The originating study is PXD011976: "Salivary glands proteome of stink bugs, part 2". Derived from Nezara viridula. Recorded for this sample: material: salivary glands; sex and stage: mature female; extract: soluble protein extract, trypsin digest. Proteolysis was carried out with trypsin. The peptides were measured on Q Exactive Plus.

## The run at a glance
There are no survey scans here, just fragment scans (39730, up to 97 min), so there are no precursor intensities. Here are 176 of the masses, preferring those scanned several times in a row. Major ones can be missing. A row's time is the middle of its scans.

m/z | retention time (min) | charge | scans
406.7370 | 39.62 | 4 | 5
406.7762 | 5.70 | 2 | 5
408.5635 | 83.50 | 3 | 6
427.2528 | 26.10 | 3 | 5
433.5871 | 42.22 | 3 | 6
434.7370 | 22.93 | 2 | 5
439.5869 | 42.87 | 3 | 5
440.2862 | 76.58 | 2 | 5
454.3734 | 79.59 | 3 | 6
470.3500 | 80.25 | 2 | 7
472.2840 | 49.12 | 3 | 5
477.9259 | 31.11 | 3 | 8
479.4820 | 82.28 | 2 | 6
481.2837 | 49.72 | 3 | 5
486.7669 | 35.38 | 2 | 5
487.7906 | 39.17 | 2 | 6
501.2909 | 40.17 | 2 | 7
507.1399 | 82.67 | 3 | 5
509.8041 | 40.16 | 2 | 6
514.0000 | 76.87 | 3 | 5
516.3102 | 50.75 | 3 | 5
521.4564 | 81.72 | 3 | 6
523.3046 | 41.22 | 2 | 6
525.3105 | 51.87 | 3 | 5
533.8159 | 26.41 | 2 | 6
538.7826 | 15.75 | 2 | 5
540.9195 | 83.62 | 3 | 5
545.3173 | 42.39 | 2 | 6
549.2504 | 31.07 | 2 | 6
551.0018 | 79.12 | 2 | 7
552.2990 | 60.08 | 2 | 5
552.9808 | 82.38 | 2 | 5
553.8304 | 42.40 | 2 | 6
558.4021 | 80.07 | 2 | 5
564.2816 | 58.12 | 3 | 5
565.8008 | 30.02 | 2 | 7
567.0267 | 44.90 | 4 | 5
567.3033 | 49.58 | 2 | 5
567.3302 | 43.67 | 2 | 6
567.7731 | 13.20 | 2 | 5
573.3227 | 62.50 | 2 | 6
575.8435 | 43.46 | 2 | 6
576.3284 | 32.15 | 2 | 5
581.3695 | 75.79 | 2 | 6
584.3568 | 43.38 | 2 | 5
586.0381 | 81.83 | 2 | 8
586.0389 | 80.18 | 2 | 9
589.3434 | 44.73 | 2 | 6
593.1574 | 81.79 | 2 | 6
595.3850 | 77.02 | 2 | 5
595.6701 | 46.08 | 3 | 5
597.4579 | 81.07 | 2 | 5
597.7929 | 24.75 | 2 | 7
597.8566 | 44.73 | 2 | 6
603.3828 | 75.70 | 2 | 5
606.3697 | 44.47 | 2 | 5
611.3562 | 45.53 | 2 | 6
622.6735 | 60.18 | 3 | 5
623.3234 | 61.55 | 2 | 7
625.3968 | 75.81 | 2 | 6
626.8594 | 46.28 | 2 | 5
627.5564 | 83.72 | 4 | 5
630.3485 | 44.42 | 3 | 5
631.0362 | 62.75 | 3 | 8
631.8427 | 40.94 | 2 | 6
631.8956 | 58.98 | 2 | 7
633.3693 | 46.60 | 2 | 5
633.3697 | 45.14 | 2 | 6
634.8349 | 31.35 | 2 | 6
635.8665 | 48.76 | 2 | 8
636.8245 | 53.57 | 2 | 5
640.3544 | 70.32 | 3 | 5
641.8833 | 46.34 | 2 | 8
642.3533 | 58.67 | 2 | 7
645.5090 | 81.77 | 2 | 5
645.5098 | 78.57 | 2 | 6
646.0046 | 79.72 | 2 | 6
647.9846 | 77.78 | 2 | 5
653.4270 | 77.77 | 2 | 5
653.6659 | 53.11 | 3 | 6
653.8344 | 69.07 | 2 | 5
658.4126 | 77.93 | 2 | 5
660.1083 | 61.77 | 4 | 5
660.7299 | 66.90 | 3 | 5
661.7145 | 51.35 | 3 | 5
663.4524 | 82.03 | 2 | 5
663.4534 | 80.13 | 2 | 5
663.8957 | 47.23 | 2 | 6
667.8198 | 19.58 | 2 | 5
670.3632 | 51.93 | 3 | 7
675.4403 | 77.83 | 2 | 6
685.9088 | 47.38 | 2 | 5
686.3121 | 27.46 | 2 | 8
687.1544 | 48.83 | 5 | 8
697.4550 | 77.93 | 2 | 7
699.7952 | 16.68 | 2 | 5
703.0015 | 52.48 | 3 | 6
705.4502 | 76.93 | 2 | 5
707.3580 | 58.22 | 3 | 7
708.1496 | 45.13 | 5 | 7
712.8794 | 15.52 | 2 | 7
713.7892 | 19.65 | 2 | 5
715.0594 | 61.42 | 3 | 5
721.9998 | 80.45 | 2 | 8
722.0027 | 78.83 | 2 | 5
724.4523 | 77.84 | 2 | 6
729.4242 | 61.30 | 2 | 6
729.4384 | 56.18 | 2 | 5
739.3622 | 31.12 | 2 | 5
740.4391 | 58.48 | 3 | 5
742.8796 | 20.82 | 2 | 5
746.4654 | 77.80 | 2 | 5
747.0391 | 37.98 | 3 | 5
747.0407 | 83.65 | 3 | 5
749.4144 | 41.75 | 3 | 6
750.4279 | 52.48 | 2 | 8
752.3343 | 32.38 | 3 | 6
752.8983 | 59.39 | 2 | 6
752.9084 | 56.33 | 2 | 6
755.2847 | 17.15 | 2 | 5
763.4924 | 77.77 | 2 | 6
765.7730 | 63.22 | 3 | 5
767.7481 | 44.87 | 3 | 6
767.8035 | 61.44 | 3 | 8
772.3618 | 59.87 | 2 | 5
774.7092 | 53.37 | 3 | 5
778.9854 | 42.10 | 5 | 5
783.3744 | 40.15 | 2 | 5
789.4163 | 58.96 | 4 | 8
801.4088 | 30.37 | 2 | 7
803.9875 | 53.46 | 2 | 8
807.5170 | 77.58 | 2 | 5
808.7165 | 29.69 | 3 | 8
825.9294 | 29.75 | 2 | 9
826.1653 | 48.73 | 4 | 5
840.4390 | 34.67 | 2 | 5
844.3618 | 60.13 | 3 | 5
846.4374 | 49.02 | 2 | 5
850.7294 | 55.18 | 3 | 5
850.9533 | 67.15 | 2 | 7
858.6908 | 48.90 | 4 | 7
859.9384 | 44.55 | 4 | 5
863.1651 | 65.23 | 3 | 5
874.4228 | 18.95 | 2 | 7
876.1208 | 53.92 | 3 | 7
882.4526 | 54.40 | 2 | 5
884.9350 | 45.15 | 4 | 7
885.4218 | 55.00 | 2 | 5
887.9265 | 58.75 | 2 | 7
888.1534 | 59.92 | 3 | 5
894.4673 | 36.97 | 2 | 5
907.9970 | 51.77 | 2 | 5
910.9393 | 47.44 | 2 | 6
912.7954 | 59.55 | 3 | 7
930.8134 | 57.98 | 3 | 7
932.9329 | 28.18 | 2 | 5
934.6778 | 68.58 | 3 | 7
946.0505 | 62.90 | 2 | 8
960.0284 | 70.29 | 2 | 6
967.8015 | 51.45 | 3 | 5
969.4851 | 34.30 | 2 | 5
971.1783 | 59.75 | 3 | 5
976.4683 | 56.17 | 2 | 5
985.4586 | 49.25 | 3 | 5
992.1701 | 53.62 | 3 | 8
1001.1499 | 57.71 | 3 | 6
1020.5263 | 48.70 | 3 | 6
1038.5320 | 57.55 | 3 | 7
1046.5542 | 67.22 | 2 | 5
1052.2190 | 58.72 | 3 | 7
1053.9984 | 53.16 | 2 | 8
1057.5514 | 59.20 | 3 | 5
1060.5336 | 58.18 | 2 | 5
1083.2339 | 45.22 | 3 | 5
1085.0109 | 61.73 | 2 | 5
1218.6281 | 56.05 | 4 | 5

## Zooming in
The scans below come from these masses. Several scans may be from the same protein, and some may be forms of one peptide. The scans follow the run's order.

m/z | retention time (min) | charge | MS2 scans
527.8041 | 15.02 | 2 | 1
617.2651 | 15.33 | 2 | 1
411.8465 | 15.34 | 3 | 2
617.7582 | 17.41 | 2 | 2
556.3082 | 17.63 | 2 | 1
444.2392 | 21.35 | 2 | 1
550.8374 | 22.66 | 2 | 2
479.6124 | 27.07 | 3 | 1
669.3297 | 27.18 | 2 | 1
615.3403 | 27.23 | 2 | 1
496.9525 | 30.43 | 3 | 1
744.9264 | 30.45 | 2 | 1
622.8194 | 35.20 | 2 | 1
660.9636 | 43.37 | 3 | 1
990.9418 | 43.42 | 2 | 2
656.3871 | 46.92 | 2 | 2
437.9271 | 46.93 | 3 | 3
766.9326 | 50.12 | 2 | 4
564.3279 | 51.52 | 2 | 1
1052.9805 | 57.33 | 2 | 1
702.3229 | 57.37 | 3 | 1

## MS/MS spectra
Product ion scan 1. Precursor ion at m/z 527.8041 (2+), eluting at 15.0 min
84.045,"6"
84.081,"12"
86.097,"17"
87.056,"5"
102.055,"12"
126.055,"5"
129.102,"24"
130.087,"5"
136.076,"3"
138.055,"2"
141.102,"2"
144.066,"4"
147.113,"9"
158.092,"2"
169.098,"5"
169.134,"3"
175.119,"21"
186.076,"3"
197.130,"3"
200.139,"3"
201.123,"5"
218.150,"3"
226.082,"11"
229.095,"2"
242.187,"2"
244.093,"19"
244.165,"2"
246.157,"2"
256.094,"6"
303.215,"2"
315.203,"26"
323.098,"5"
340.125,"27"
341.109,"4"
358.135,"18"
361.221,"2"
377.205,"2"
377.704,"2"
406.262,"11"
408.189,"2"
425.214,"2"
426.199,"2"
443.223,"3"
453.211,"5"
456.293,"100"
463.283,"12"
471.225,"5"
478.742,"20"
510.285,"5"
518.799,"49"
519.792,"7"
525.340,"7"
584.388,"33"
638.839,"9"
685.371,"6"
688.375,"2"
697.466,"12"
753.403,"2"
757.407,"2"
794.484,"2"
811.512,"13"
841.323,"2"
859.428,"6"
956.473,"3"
Assigned peaks: 175.119 y1 +R; 246.157 y2 +A; 456.293 y4 +PL; 584.388 y5 +K; 697.466 y6 +L; 811.512 y7 +N; 406.262 y7++; 463.283 y8++ +N; 244.093 b2 +EN; 358.135 b3 +N; 471.225 b4 +L; 158.092 y1-NH3; 794.484 y7-NH3; 226.082 b2-H2O; 340.125 b3-H2O; 341.109 b3-NH3; 453.211 b4-H2O; 102.055 a1; 443.223 a4; 518.799 precursor-H2O++; 229.095 internal NN; 242.187 internal LK; 84.045 immonium E-H2O; 84.081 immonium K-NH3; 86.097 immonium L/I; 87.056 immonium N
Peptide: ENNLKPLAR - near certain

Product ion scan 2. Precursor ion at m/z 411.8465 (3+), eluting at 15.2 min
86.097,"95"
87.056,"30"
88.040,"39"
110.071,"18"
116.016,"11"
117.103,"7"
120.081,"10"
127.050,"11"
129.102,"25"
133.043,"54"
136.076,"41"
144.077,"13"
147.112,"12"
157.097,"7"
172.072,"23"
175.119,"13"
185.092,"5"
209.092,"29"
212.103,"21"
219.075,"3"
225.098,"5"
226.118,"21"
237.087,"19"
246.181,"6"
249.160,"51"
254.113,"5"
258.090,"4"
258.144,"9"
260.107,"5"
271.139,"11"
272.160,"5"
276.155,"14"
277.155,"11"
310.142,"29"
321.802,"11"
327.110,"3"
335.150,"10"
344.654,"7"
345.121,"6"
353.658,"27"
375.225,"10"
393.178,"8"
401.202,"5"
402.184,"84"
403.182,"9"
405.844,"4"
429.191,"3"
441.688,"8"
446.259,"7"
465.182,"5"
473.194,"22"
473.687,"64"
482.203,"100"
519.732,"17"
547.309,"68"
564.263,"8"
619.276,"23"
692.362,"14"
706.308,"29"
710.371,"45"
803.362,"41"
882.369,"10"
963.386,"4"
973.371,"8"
Assigned peaks: 175.119 y1 +R; 335.150 y2 +C(+57.02); 619.276 y4 +HF; 310.142 y4++; 706.308 y5 +S; 353.658 y5++; 803.362 y6 +P; 402.184 y6++; 963.386 y7 +C(+57.02); 482.203 y7++; 321.802 y7+++; 172.072 b2 +NG; 271.139 b3 +V; 344.654 y5-H2O++; 393.178 y6-H2O++; 473.194 y7-H2O++; 473.687 y7-NH3++; 254.113 b3-NH3; 87.056 a1; 144.077 a2; 405.844 precursor-H2O+++; 129.102 internal GV-CO; 157.097 internal GV; 185.092 internal PS; 225.098 internal SH; 258.090 internal C(+57.02)P; 260.107 internal VC(+57.02); 327.110 internal C(+57.02)PS-H2O; 345.121 internal C(+57.02)PS; 110.071 immonium H; 120.081 immonium F; 133.043 immonium C(cam)
Peptide: NGVC(+57.02)PSHFC(+57.02)R - near certain
Probable co-eluting peptide: IYTAVEK, charge 2, m/z 412.23; its peaks: 147.112 y1; 276.155 y2; 277.155 b2; 375.225 y3; 446.259 y4; 547.309 y5; 710.371 y6

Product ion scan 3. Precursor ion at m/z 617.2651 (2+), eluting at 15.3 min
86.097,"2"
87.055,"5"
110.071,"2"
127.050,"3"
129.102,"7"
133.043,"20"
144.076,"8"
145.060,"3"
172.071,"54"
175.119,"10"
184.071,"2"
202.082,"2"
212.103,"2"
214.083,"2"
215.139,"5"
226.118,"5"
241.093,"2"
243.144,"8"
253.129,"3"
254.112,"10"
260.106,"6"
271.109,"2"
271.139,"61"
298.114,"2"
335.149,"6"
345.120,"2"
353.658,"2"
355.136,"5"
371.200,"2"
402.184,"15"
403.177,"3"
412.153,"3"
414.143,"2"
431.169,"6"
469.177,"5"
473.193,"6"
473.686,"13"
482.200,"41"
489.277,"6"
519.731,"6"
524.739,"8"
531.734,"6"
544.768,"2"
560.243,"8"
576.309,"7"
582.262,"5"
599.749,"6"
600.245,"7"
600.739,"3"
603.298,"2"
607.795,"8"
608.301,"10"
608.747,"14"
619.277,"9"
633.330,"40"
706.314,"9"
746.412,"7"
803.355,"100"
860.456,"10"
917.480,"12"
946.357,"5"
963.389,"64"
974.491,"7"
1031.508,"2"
The same neutral mass as scan 2, in a different charge state and at about the same time. The peaks in common include scan 2's y2, y4, y5, y5++, y6, y6++, y7 and y7++.
Assigned peaks: 175.119 y1 +R; 335.149 y2 +C(+57.02); 619.277 y4 +HF; 706.314 y5 +S; 353.658 y5++; 803.355 y6 +P; 402.184 y6++; 963.389 y7 +C(+57.02); 482.200 y7++; 531.734 y8++ +V; 560.243 y9++ +G; 172.071 b2 +NG; 271.139 b3 +V; 431.169 b4 +C(+57.02); 946.357 y7-NH3; 473.193 y7-H2O++; 473.686 y7-NH3++; 253.129 b3-H2O; 254.112 b3-NH3; 414.143 b4-NH3; 87.055 a1; 144.076 a2; 243.144 a3; 403.177 a4; 608.747 precursor-NH3++; 260.106 internal VC(+57.02); 345.120 internal C(+57.02)PS; 110.071 immonium H; 133.043 immonium C(cam)
Peptide: NGVC(+57.02)PSHFC(+57.02)R - near certain

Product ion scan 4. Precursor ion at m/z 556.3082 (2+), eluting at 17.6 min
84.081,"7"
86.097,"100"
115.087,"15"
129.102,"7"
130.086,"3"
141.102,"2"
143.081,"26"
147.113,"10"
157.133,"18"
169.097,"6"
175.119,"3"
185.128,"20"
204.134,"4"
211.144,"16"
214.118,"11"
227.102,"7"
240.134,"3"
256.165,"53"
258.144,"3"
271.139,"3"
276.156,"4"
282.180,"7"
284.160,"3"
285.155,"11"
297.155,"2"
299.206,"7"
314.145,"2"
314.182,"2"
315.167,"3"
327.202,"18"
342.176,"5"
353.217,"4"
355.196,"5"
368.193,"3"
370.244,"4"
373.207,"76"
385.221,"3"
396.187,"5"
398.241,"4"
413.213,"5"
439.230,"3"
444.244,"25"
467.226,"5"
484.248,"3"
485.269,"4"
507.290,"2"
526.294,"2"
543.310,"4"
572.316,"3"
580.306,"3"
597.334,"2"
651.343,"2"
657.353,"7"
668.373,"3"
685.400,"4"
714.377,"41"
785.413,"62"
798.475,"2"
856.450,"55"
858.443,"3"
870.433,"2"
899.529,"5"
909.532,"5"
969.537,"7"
Assigned peaks: 147.113 y1 +K; 276.156 y2 +E; 373.207 y3 +P; 444.244 y4 +A; 543.310 y5 +V; 657.353 y6 +N; 714.377 y7 +G; 785.413 y8 +A; 856.450 y9 +A; 969.537 y10 +L; 485.269 y10++; 143.081 b2 +AA; 256.165 b3 +L; 327.202 b4 +A; 398.241 b5 +A; 668.373 b8 +GNV; 129.102 y1-H2O; 130.086 y1-NH3; 258.144 y2-H2O; 355.196 y3-H2O; 651.343 b8-NH3; 115.087 a2; 299.206 a4; 370.244 a5; 141.102 internal AP-CO; 157.133 internal AL-CO; 169.097 internal AP; 185.128 internal AL; 227.102 internal PE; 271.139 internal GNV; 285.155 internal NVA; 314.145 internal AAGN; 342.176 internal AGNV; 84.081 immonium K-NH3; 86.097 immonium L/I
Peptide: AALAAGNVAPEK - near certain
Probable co-eluting peptide: VNTLIRPDGK, charge 2, m/z 556.83; its peaks: 204.134 y2; 214.118 b2; 315.167 b3; 572.316 y5; 685.400 y6; 899.529 y8

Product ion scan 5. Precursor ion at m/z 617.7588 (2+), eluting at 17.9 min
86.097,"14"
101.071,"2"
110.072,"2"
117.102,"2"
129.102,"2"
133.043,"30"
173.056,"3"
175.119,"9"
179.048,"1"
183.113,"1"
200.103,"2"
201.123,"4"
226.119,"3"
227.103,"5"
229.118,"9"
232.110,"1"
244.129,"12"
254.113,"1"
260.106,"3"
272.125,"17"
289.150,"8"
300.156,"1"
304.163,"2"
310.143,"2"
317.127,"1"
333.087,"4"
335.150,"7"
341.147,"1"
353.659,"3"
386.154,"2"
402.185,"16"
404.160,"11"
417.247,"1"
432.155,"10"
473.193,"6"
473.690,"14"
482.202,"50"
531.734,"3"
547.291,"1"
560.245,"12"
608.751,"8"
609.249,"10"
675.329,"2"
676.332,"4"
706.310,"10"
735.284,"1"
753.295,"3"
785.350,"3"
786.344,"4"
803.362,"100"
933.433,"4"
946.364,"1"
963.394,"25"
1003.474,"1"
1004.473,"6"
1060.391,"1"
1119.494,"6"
Compared with scan 2, this peptide measures about 0.99 Da heavier. Recurring here: that scan's y1, y2, y5, y5++, y6, y6++, y7 and y7++. Shifted by that mass: that scan's b2 to 173.056, b3 to 272.125.
Assigned peaks: 175.119 y1 +R; 335.150 y2 +C(+57.02); 706.310 y5 +SHF; 353.659 y5++; 803.362 y6 +P; 402.185 y6++; 963.394 y7 +C(+57.02); 482.202 y7++; 531.734 y8++ +V; 560.245 y9++ +G; 173.056 b2 +N(+0.98)G; 272.125 b3 +V; 432.155 b4 +C(+57.02); 753.295 b7 +PSH; 1060.391 b9 +FC(+57.02); 785.350 y6-H2O; 946.364 y7-NH3; 473.193 y7-H2O++; 473.690 y7-NH3++; 254.113 b3-H2O; 735.284 b7-H2O; 244.129 a3; 404.160 a4; 608.751 precursor-H2O++; 609.249 precursor-NH3++; 232.110 internal VC(+57.02)-CO; 260.106 internal VC(+57.02); 317.127 internal GVC(+57.02); 110.072 immonium H; 133.043 immonium C(cam)
Peptide: N(+0.98)GVC(+57.02)PSHFC(+57.02)R - near certain

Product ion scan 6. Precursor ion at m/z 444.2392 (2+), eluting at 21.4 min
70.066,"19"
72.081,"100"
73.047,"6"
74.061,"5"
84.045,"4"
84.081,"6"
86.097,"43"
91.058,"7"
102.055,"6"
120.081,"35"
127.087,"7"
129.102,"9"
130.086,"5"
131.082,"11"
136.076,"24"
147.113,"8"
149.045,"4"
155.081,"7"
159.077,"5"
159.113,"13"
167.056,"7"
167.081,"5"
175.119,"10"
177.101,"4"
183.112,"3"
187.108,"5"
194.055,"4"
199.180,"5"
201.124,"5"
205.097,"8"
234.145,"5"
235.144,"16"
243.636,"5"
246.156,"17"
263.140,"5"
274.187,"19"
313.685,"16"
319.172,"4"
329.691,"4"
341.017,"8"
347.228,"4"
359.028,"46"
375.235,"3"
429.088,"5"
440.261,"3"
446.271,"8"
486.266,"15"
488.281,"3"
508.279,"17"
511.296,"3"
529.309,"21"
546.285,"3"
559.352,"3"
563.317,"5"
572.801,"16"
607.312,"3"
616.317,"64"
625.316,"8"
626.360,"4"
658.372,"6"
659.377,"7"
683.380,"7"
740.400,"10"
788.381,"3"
Assigned peaks: 175.119 y1 +R; 319.172 y3 +GS; 529.309 y5 +PL; 626.360 y6 +P; 313.685 y6++; 683.380 y7 +G; 740.400 y8 +G; 205.097 b2 +FG; 511.296 y5-H2O; 177.101 a2; 70.066 immonium P; 86.097 immonium L/I; 120.081 immonium F
Peptide: FGGPPLGSR - near certain

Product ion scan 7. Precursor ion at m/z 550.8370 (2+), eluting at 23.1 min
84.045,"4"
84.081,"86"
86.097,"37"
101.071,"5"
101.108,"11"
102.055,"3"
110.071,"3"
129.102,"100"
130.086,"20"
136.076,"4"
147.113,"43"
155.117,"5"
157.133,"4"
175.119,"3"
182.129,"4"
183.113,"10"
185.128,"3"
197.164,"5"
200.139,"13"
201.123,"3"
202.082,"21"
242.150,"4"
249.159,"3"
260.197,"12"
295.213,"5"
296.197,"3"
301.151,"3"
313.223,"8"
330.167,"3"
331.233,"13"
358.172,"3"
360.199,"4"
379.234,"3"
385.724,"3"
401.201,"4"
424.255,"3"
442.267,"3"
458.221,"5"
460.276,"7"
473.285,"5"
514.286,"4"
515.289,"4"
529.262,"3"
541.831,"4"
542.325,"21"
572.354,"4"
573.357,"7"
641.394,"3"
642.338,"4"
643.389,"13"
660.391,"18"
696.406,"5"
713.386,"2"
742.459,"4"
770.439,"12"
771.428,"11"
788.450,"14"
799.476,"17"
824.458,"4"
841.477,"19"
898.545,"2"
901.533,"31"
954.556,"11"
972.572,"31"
Assigned peaks: 147.113 y1 +K; 260.197 y2 +L; 331.233 y3 +A; 460.276 y4 +E; 573.357 y5 +L; 660.391 y6 +S; 788.450 y7 +Q; 901.533 y8 +L; 972.572 y9 +A; 200.139 b2 +KA; 313.223 b3 +L; 641.394 b6 +QSL; 770.439 b7 +E; 385.724 b7++; 841.477 b8 +A; 954.556 b9 +L; 129.102 y1-H2O; 130.086 y1-NH3; 442.267 y4-H2O; 771.428 y7-NH3; 182.129 b2-H2O; 183.113 b2-NH3; 295.213 b3-H2O; 296.197 b3-NH3; 424.255 b4-NH3; 101.108 a1; 541.831 precursor-H2O++; 542.325 precursor-NH3++; 157.133 internal AL-CO; 185.128 internal AL; 201.123 internal SL; 242.150 internal LQ; 330.167 internal SLE; 401.201 internal SLEA; 458.221 internal QSLE; 84.045 immonium E-H2O; 84.081 immonium K-NH3; 86.097 immonium L/I; 101.071 immonium Q; 102.055 immonium E
Peptide: KALQSLEALK - near certain

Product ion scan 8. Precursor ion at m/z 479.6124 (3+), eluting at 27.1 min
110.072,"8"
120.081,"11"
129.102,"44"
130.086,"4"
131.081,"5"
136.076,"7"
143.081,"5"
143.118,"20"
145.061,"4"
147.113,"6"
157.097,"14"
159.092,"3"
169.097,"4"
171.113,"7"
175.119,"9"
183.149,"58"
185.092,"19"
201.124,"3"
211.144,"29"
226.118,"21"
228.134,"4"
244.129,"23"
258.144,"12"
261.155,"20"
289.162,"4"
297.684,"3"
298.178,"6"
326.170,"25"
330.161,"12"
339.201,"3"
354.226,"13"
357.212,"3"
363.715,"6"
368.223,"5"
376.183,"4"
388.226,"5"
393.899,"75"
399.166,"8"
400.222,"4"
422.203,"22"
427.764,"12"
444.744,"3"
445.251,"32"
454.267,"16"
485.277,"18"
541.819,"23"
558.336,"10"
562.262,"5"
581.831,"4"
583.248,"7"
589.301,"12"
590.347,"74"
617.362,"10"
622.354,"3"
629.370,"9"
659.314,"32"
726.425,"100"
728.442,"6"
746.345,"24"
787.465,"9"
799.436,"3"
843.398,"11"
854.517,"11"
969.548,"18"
Assigned peaks: 175.119 y1 +R; 289.162 y2 +N; 388.226 y3 +V; 445.251 y4 +G; 558.336 y5 +L; 629.370 y6 +A; 726.425 y7 +P; 363.715 y7++; 854.517 y8 +K; 427.764 y8++; 969.548 y9 +D; 485.277 y9++; 541.819 y10++ +L; 590.347 y11++ +P; 393.899 y11+++; 145.061 b2 +SG; 258.144 b3 +I; 581.831 y11-NH3++; 326.170 internal PLD; 339.201 internal PALG; 357.212 internal LDK; 454.267 internal PLDK; 622.354 internal PLDKPA
Peptide: SGIPLDKPALGVNR - near certain
Probable co-eluting peptide: LPSPWDNK, charge 2, m/z 478.75; its peaks: 147.113 y1; 211.144 b2; 261.155 y2; 298.178 b3; 376.183 y3; 562.262 y4; 659.314 y5; 746.345 y6; 843.398 y7

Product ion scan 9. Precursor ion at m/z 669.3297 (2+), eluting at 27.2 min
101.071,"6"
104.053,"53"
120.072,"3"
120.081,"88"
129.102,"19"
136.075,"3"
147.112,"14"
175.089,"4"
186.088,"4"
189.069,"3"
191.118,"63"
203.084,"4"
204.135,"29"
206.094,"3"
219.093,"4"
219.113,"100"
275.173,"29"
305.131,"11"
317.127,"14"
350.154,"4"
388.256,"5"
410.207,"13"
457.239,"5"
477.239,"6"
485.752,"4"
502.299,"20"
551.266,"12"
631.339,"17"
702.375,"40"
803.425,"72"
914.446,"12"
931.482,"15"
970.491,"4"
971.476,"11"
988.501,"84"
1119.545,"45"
Assigned peaks: 147.112 y1 +K; 204.135 y2 +G; 275.173 y3 +A; 388.256 y4 +L; 502.299 y5 +N; 631.339 y6 +E; 702.375 y7 +A; 803.425 y8 +T; 931.482 y9 +Q; 988.501 y10 +G; 1119.545 y11 +M; 219.113 b2 +FA; 350.154 b3 +M; 129.102 y1-H2O; 914.446 y9-NH3; 457.239 y9-H2O++; 970.491 y10-H2O; 971.476 y10-NH3; 485.752 y10-H2O++; 551.266 y11-H2O++; 191.118 a2; 175.089 internal AM-CO; 186.088 internal GQ; 189.069 internal MG; 203.084 internal AM; 317.127 internal MGQ; 101.071 immonium Q; 104.053 immonium M; 120.081 immonium F
Peptide: FAMGQTAENLAGK - near certain

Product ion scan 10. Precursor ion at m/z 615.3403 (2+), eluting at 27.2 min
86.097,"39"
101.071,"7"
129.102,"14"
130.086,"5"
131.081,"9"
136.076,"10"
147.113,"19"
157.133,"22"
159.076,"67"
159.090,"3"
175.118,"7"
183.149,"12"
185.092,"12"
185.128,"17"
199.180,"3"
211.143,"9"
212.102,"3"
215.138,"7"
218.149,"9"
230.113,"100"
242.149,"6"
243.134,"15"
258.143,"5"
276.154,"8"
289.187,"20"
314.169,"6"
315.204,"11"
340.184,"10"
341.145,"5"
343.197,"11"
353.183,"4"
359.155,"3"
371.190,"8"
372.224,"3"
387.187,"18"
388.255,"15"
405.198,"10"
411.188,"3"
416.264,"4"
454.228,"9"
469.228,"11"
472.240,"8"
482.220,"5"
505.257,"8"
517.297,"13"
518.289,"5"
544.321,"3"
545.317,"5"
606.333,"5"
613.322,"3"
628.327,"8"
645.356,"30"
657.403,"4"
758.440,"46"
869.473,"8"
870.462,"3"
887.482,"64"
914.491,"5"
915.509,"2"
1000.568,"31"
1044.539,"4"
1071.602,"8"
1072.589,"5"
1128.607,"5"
Assigned peaks: 147.113 y1 +K; 218.149 y2 +A; 289.187 y3 +A; 388.255 y4 +V; 517.297 y5 +E; 645.356 y6 +Q; 758.440 y7 +L; 887.482 y8 +E; 1000.568 y9 +L; 1071.602 y10 +A; 159.076 b2 +TG; 230.113 b3 +A; 343.197 b4 +L; 472.240 b5 +E; 129.102 y1-H2O; 130.086 y1-NH3; 628.327 y6-NH3; 869.473 y8-H2O; 870.462 y8-NH3; 212.102 b3-H2O; 454.228 b5-H2O; 131.081 a2; 315.204 a4; 606.333 precursor-H2O++; 157.133 internal AL-CO; 185.128 internal AL; 215.138 internal LE-CO; 242.149 internal LQ; 243.134 internal LE; 314.169 internal ALE; 353.183 internal ELQ-H2O; 371.190 internal ELQ; 86.097 immonium L/I; 101.071 immonium Q
Peptide: TGALELQEVAAK - near certain

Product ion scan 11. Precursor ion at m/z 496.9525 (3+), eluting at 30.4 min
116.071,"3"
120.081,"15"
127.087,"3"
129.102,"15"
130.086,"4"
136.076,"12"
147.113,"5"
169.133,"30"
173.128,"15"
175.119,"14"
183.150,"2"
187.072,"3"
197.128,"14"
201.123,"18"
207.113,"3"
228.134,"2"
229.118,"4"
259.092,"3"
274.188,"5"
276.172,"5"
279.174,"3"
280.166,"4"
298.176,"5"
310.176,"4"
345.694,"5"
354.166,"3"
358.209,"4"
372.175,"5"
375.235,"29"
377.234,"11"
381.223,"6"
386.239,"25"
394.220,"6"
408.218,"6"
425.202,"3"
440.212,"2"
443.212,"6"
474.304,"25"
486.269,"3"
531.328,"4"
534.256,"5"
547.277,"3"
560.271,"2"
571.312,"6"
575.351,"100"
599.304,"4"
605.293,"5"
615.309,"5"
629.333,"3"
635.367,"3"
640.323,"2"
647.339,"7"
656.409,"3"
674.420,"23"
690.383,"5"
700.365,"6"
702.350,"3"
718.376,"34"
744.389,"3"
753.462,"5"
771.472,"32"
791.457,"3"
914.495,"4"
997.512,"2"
Assigned peaks: 175.119 y1 +R; 274.188 y2 +V; 375.235 y3 +T; 474.304 y4 +V; 575.351 y5 +T; 674.420 y6 +V; 771.472 y7 +P; 386.239 y7++; 276.172 b2 +FK; 534.256 b4 +EE; 647.339 b5 +L; 718.376 b6 +A; 408.218 b7++ +P; 914.495 b8 +V; 358.209 y3-NH3; 279.174 y5-H2O++; 656.409 y6-H2O; 753.462 y7-H2O; 377.234 y7-H2O++; 629.333 b5-H2O; 700.365 b6-H2O; 690.383 a6; 169.133 internal PV-CO; 173.128 internal VT-CO; 197.128 internal PV; 201.123 internal VT; 259.092 internal EE; 280.166 internal PVT-H2O; 298.176 internal PVT; 354.166 internal EEL-H2O; 372.175 internal EEL; 443.212 internal EELA; 120.081 immonium F
Peptide: FKEELAPVTVTVR - near certain

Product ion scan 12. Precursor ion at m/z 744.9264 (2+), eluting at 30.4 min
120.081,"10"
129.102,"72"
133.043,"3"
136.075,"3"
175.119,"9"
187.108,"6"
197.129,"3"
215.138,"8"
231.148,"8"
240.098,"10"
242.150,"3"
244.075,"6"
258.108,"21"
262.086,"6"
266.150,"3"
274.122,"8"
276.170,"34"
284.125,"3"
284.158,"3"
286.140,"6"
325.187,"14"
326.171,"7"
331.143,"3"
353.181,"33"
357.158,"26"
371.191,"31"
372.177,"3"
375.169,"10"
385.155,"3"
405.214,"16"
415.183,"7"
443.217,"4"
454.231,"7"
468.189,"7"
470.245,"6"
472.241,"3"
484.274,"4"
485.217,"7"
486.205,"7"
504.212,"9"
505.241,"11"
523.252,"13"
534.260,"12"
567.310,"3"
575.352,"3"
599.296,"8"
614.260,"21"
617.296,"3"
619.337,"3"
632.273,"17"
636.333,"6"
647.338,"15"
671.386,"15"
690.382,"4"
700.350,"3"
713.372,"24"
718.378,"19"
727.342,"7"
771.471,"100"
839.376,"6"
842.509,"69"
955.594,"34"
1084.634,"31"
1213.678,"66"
Same neutral mass as scan 11, at another charge and at about the same time. Recurring here: scan 11's b2, b4, b5, b6, y1, y5 and y7.
Assigned peaks: 175.119 y1 +R; 575.352 y5; 771.471 y7 +PV; 842.509 y8 +A; 955.594 y9 +L; 1084.634 y10 +E; 1213.678 y11 +E; 671.386 y12++ +K; 276.170 b2 +FK; 405.214 b3 +E; 534.260 b4 +E; 647.338 b5 +L; 718.378 b6 +A; 690.382 a6; 197.129 internal PV; 372.177 internal EEL; 120.081 immonium F
Peptide: FKEELAPVTVTVR - near certain

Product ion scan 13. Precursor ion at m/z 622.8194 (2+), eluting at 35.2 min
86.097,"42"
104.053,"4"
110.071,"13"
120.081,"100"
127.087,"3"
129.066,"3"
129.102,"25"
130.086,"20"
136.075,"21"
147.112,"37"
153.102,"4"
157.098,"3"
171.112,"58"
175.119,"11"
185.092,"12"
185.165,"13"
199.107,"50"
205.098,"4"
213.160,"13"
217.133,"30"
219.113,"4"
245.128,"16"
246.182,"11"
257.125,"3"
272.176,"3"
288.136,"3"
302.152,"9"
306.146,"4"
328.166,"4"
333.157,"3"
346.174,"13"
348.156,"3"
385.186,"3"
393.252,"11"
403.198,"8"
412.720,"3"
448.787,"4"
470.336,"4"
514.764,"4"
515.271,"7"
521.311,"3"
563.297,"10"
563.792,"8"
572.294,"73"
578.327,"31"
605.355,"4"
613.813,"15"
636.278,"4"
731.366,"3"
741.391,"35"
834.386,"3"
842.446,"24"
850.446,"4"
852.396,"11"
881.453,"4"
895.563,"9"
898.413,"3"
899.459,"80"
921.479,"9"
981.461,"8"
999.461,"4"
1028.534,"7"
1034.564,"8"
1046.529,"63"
Assigned peaks: 147.112 y1 +K; 246.182 y2 +V; 393.252 y3 +F; 521.311 y5 +GA; 578.327 y6 +G; 741.391 y7 +Y; 842.446 y8 +T; 899.459 y9 +G; 1046.529 y10 +F; 572.294 y11++ +P; 199.107 b2 +TP; 346.174 b3 +F; 403.198 b4 +G; 852.396 b9; 999.461 b10 +F; 129.102 y1-H2O; 130.086 y1-NH3; 412.720 y8-H2O++; 881.453 y9-H2O; 1028.534 y10-H2O; 514.764 y10-H2O++; 563.297 y11-H2O++; 563.792 y11-NH3++; 328.166 b3-H2O; 385.186 b4-H2O; 834.386 b9-H2O; 981.461 b10-H2O; 171.112 a2; 613.813 precursor-H2O++; 129.066 internal GA; 205.098 internal FG; 217.133 internal PF-CO; 219.113 internal AF; 245.128 internal PF; 288.136 internal FGT-H2O; 302.152 internal PFG; 306.146 internal FGT; 333.157 internal GGAF; 120.081 immonium F; 136.075 immonium Y
Peptide: TPFGTYGGAFVK - near certain

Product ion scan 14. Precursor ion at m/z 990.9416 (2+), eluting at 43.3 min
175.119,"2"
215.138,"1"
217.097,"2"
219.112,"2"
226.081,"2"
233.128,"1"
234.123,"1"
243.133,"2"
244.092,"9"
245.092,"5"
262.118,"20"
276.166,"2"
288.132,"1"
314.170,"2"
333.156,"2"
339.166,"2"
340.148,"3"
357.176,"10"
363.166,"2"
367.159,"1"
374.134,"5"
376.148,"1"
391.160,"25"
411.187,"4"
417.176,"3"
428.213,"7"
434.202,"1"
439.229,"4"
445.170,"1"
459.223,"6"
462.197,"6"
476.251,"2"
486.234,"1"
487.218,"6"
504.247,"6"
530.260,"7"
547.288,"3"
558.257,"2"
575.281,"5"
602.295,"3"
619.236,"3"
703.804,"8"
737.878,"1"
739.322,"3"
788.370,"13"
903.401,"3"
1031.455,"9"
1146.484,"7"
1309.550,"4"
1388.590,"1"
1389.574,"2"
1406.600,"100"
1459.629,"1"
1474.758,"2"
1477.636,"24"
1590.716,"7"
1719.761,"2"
Assigned peaks: 175.119 y1 +R; 276.166 y2 +T; 439.229 y3 +Y; 602.295 y4 +Y; 788.370 y5 +W; 903.401 y6 +D; 1031.455 y7 +Q; 1146.484 y8 +D; 1309.550 y9 +Y; 1406.600 y10 +P; 703.804 y10++; 1477.636 y11 +A; 739.322 y11++; 1590.716 y12 +L; 1719.761 y13 +E; 262.118 b2 +FN; 391.160 b3 +E; 504.247 b4 +L; 575.281 b5 +A; 1388.590 y10-H2O; 1389.574 y10-NH3; 1459.629 y11-H2O; 245.092 b2-NH3; 374.134 b3-NH3; 486.234 b4-H2O; 487.218 b4-NH3; 558.257 b5-NH3; 234.123 a2; 363.166 a3; 476.251 a4; 547.288 a5; 215.138 internal EL-CO; 226.081 internal NE-H2O; 243.133 internal EL; 244.092 internal NE; 314.170 internal ELA; 339.166 internal NEL-H2O; 357.176 internal NEL; 376.148 internal PYD; 428.213 internal NELA; 619.236 internal PYDQD
Peptide: FNELAPYDQDWYYTR - near certain

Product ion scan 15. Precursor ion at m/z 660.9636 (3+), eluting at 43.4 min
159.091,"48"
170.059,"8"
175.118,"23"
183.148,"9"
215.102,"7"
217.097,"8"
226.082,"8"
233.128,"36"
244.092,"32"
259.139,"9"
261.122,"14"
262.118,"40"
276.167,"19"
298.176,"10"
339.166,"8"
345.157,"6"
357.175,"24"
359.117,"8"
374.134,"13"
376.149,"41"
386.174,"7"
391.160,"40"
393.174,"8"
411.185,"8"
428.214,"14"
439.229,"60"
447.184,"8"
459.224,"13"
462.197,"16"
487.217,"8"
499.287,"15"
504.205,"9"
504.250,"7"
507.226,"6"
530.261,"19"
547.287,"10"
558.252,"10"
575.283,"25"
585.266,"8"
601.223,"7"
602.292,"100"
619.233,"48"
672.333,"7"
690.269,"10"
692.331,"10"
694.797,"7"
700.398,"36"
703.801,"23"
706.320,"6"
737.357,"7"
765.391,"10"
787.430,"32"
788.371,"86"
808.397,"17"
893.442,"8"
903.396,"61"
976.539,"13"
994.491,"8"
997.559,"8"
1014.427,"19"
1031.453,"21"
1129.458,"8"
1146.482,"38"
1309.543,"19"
The same neutral mass as scan 14, in a different charge state and at about the same time. Recurring here: that scan's y3, y4, y5, y6, y7, y8, y9 and y10++.
Assigned peaks: 175.118 y1 +R; 276.167 y2 +T; 439.229 y3 +Y; 602.292 y4 +Y; 788.371 y5 +W; 903.396 y6 +D; 1031.453 y7 +Q; 1146.482 y8 +D; 1309.543 y9 +Y; 703.801 y10++ +P; 262.118 b2 +FN; 391.160 b3 +E; 575.283 b5 +LA; 672.333 b6 +P; 259.139 y2-NH3; 585.266 y4-NH3; 386.174 y5-NH3++; 1014.427 y7-NH3; 507.226 y7-H2O++; 1129.458 y8-NH3; 694.797 y10-H2O++; 374.134 b3-NH3; 487.217 b4-NH3; 558.252 b5-NH3; 547.287 a5; 226.082 internal NE-H2O; 233.128 internal PY-CO; 244.092 internal NE; 261.122 internal PY; 339.166 internal NEL-H2O; 357.175 internal NEL; 359.117 internal DQD; 376.149 internal PYD; 428.214 internal NELA; 447.184 internal APYD; 504.205 internal PYDQ; 619.233 internal PYDQD; 159.091 immonium W
Peptide: FNELAPYDQDWYYTR - near certain

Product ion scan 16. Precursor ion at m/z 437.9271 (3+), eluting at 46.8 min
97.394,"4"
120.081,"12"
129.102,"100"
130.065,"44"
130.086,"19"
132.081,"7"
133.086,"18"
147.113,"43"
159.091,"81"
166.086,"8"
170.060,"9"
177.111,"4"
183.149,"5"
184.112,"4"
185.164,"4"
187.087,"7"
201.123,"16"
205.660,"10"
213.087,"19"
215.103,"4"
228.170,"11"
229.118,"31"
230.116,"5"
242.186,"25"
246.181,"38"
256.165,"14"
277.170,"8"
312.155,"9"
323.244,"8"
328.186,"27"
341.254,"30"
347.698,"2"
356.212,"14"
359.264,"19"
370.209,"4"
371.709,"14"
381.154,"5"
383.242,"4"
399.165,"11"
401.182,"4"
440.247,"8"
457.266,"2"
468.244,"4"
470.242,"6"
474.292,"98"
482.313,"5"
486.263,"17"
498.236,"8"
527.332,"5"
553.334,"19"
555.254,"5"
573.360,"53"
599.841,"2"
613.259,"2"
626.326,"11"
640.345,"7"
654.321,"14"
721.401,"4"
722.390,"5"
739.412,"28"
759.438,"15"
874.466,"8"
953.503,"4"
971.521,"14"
Assigned peaks: 147.113 y1 +K; 246.181 y2 +V; 359.264 y3 +L; 474.292 y4 +D; 573.360 y5 +V; 759.438 y6 +W; 874.466 y7 +D; 971.521 y8 +P; 486.263 y8++; 599.841 y10++ +KV; 242.186 b2 +LK; 341.254 b3 +V; 553.334 b5 +PD; 277.170 b5++; 739.412 b6 +W; 370.209 b6++; 953.503 b8 +VD; 129.102 y1-H2O; 130.086 y1-NH3; 228.170 y2-H2O; 457.266 y4-NH3; 371.709 y6-NH3++; 323.244 b3-H2O; 721.401 b6-H2O; 722.390 b6-NH3; 201.123 internal DL-CO; 213.087 internal PD; 215.103 internal VD; 229.118 internal DL; 312.155 internal VPD; 328.186 internal VDL; 399.165 internal PDW; 401.182 internal DWV; 440.247 internal KVPD; 498.236 internal VPDW; 613.259 internal PDWVD; 159.091 immonium W
Peptide: LKVPDWVDLVK - near certain

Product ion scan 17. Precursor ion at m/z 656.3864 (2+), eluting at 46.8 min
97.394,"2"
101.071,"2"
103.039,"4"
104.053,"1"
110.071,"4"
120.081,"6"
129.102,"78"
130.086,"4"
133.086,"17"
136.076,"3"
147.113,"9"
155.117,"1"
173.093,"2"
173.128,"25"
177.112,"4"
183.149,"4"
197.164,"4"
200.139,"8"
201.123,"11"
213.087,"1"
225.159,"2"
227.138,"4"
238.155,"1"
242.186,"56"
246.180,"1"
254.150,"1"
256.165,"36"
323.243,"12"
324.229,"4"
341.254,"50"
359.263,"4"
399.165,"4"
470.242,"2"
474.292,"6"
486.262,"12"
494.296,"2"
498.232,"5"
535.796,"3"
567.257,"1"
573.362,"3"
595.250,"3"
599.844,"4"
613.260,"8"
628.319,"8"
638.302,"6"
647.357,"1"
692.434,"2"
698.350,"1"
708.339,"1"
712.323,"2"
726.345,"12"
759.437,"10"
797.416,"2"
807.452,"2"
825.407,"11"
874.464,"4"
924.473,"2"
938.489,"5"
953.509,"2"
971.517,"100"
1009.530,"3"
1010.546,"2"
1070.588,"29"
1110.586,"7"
The same neutral mass as scan 16, at another charge and at about the same time. The peaks in common include scan 16's y3, y4, y5, y6, y7, y8, y8++ and y10++.
Assigned peaks: 147.113 y1 +K; 246.180 y2 +V; 359.263 y3 +L; 474.292 y4 +D; 573.362 y5 +V; 759.437 y6 +W; 874.464 y7 +D; 971.517 y8 +P; 486.262 y8++; 1070.588 y9 +V; 535.796 y9++; 599.844 y10++ +K; 242.186 b2 +LK; 341.254 b3 +V; 953.509 b8; 129.102 y1-H2O; 130.086 y1-NH3; 225.159 b2-NH3; 323.243 b3-H2O; 324.229 b3-NH3; 213.087 internal PD; 399.165 internal PDW; 498.232 internal VPDW; 613.260 internal PDWVD; 726.345 internal PDWVDL
Peptide: LKVPDWVDLVK - near certain

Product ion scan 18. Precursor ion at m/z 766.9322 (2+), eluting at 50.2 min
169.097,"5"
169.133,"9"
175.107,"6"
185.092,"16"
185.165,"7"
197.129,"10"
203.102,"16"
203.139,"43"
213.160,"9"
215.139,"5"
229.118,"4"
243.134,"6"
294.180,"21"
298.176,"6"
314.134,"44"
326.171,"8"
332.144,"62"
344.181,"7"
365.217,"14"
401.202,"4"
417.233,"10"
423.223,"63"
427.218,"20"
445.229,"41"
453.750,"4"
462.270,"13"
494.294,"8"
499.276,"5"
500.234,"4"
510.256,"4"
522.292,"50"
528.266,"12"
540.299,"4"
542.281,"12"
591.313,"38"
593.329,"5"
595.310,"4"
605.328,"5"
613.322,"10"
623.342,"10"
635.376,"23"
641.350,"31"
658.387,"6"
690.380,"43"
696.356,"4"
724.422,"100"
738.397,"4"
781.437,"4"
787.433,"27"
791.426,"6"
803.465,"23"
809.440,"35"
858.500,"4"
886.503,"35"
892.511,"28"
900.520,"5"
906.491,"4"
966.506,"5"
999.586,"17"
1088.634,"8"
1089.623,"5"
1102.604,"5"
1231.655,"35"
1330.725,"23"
Assigned peaks: 203.139 y2 +IA; 724.422 y7; 892.511 y9 +PA; 1088.634 y11 +PV; 203.102 b2 +TT; 332.144 b3 +E; 445.229 b4 +L; 542.281 b5 +P; 641.350 b6 +V; 738.397 b7 +P; 809.440 b8 +A; 906.491 b9 +P; 1102.604 b11 +PV; 1231.655 b12 +E; 1330.725 b13 +V; 185.092 b2-H2O; 314.134 b3-H2O; 427.218 b4-H2O; 623.342 b6-H2O; 791.426 b8-H2O; 175.107 a2; 417.233 a4; 169.097 internal PA; 169.133 internal PV-CO; 185.165 internal VI-CO; 197.129 internal PV; 213.160 internal VI; 215.139 internal EL-CO; 229.118 internal VE; 243.134 internal EL; 294.180 internal PVP; 326.171 internal PVE; 344.181 internal TEL; 365.217 internal PVPA; 423.223 internal PPVE; 462.270 internal PVPAP; 522.292 internal PPVEV; 591.313 internal PAPPVE; 635.376 internal PPVEVI
Peptide: TTELPVPAPPVEVIA - near certain

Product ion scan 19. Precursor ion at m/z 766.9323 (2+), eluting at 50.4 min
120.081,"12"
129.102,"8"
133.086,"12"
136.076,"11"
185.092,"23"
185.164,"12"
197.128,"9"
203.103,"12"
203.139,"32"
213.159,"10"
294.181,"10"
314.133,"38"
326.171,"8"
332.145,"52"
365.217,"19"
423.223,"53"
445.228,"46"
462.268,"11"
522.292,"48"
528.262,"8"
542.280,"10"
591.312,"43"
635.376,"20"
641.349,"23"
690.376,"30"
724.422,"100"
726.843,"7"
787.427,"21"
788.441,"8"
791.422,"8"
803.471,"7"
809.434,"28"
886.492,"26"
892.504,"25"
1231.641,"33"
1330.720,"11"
The same precursor as scan 18 and at about the same time. Recurring here: scan 18's b5, b6, b8, b12, b13, y2, y7 and y9.
Assigned peaks: 203.139 y2 +IA; 724.422 y7; 892.504 y9 +PA; 203.103 b2 +TT; 332.145 b3 +E; 445.228 b4 +L; 542.280 b5 +P; 641.349 b6 +V; 809.434 b8 +PA; 1231.641 b12; 1330.720 b13 +V; 185.092 b2-H2O; 314.133 b3-H2O; 791.422 b8-H2O; 185.164 internal VI-CO; 197.128 internal PV; 213.159 internal VI; 294.181 internal PVP; 326.171 internal PVE; 365.217 internal PVPA; 423.223 internal PPVE; 462.268 internal PVPAP; 522.292 internal PPVEV; 591.312 internal PAPPVE; 635.376 internal PPVEVI
Peptide: TTELPVPAPPVEVIA - near certain

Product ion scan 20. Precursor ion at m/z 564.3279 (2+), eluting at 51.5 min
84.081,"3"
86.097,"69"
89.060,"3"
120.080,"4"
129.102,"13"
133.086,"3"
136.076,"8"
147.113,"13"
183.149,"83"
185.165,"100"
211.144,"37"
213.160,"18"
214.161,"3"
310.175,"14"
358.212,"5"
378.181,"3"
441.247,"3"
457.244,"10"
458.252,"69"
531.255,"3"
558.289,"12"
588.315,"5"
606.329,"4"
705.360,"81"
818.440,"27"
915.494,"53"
Assigned peaks: 147.113 y1 +K; 310.175 y2 +Y; 457.244 y3 +F; 558.289 y4 +T; 705.360 y5 +F; 818.440 y6 +I; 915.494 y7 +P; 458.252 y7++; 213.160 b2 +VI; 129.102 y1-H2O; 185.165 a2; 183.149 internal IP-CO; 211.144 internal IP; 358.212 internal PIF; 606.329 internal PIFTF; 84.081 immonium K-NH3; 86.097 immonium L/I; 120.080 immonium F; 136.076 immonium Y; 214.161 b2 isotope
Peptide: VIPIFTFYK - near certain

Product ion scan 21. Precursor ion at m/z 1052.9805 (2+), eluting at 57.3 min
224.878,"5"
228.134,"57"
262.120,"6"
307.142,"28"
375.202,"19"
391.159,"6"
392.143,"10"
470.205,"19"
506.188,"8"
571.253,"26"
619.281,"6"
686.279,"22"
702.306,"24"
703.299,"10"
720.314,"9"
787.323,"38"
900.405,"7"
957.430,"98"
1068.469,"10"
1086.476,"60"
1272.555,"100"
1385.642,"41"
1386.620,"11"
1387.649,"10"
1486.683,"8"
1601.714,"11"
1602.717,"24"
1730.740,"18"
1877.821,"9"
Assigned peaks: 307.142 y2 +C(+57.02)K; 470.205 y3 +Y; 571.253 y4 +T; 686.279 y5 +D; 787.323 y6 +T; 900.405 y7 +L; 957.430 y8 +G; 1086.476 y9 +E; 1272.555 y10 +W; 1385.642 y11 +L; 1486.683 y12 +T; 1601.714 y13 +D; 1730.740 y14 +E; 1877.821 y15 +F; 228.134 b2 +IN; 375.202 b3 +F; 720.314 b6 +EDT; 1068.469 y9-H2O; 702.306 b6-H2O; 703.299 b6-NH3; 262.120 internal NF; 391.159 internal NFE; 392.143 internal FED; 506.188 internal NFED
Peptide: INFEDTLWEGLTDTYC(+57.02)K - near certain

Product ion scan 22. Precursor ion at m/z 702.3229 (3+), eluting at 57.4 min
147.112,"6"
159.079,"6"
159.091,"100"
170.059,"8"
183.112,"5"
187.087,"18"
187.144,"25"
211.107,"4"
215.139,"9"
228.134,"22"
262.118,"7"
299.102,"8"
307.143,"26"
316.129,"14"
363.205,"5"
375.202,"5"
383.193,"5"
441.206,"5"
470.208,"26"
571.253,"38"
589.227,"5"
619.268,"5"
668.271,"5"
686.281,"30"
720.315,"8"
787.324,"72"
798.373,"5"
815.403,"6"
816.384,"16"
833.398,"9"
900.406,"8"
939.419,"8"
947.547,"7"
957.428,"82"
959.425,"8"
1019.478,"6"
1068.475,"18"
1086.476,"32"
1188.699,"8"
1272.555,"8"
The same neutral mass as scan 21, at another charge and at about the same time. The peaks in common include scan 21's y3, y4, y5, y6, y7, y8, y9 and y10.
Assigned peaks: 147.112 y1 +K; 307.143 y2 +C(+57.02); 470.208 y3 +Y; 571.253 y4 +T; 686.281 y5 +D; 787.324 y6 +T; 900.406 y7 +L; 957.428 y8 +G; 1086.476 y9 +E; 1272.555 y10 +W; 939.419 y15++; 228.134 b2 +IN; 375.202 b3 +F; 619.268 b5 +ED; 720.315 b6 +T; 833.398 b7 +L; 1019.478 b8 +W; 668.271 y5-H2O; 1068.475 y9-H2O; 211.107 b2-NH3; 815.403 b7-H2O; 816.384 b7-NH3; 187.144 internal TL-CO; 215.139 internal TL; 262.118 internal NF; 316.129 internal WE; 159.091 immonium W
Peptide: INFEDTLWEGLTDTYC(+57.02)K - near certain

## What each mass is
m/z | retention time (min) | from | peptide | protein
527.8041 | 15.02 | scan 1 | ENNLKPLAR | Thiolase N-terminal domain-containing protein (A0A9P0GZU3)
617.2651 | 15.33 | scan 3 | NGVC(+57.02)PSHFC(+57.02)R | 40S ribosomal protein S19 (A0A9P0MMJ7)
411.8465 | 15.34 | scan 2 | NGVC(+57.02)PSHFC(+57.02)R | 40S ribosomal protein S19 (A0A9P0MMJ7)
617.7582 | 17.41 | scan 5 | N(+0.98)GVC(+57.02)PSHFC(+57.02)R | 40S ribosomal protein S19 (A0A9P0MMJ7)
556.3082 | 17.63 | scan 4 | AALAAGNVAPEK | Thiolase N-terminal domain-containing protein (A0A9P0GZU3)
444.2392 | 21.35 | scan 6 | FGGPPLGSR | Thiolase N-terminal domain-containing protein (A0A9P0GZU3)
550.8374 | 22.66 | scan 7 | KALQSLEALK | 40S ribosomal protein S19 (A0A9P0MMJ7)
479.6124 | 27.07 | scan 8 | SGIPLDKPALGVNR | Thiolase N-terminal domain-containing protein (A0A9P0GZU3)
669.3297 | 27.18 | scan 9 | FAMGQTAENLAGK | Thiolase N-terminal domain-containing protein (A0A9P0GZU3)
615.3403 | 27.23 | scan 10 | TGALELQEVAAK | Thiolase N-terminal domain-containing protein (A0A9P0GZU3)
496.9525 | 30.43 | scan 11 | FKEELAPVTVTVR | Thiolase N-terminal domain-containing protein (A0A9P0GZU3)
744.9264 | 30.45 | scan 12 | FKEELAPVTVTVR | Thiolase N-terminal domain-containing protein (A0A9P0GZU3)
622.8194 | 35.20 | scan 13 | TPFGTYGGAFVK | Thiolase N-terminal domain-containing protein (A0A9P0GZU3)
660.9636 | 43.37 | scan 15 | FNELAPYDQDWYYTR | 40S ribosomal protein S19 (A0A9P0MMJ7)
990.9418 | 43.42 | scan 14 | FNELAPYDQDWYYTR | 40S ribosomal protein S19 (A0A9P0MMJ7)
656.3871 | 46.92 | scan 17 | LKVPDWVDLVK | 40S ribosomal protein S19 (A0A9P0MMJ7)
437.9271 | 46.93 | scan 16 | LKVPDWVDLVK | 40S ribosomal protein S19 (A0A9P0MMJ7)
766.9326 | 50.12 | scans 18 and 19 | TTELPVPAPPVEVIA | 40S ribosomal protein S19 (A0A9P0MMJ7)
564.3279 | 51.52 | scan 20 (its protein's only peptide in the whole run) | VIPIFTFYK | Protein THEM6 (A0A9P0H6W6) (rests on one peptide)
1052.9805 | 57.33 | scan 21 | INFEDTLWEGLTDTYC(+57.02)K | Thiolase N-terminal domain-containing protein (A0A9P0GZU3)
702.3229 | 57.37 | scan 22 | INFEDTLWEGLTDTYC(+57.02)K | Thiolase N-terminal domain-containing protein (A0A9P0GZU3)

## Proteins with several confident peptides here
- Scans 1, 4, 6, 8, 9, 10, 11, 12, 13, 21 and 22: 9 peptides of Thiolase N-terminal domain-containing protein (NEZAVI_LOCUS3093, A0A9P0GZU3). These scans cover residues 16-51, 79-92, 136-174, 202-214 and 273-281 of its 320 residues.
- Scans 2, 3, 5, 7, 14, 15, 16, 17, 18 and 19: 5 peptides of 40S ribosomal protein S19 (NEZAVI_LOCUS10062, A0A9P0MMJ7). These scans cover residues 28-38, 42-56, 85-94, 102-111 and 151-165 of its 165 residues.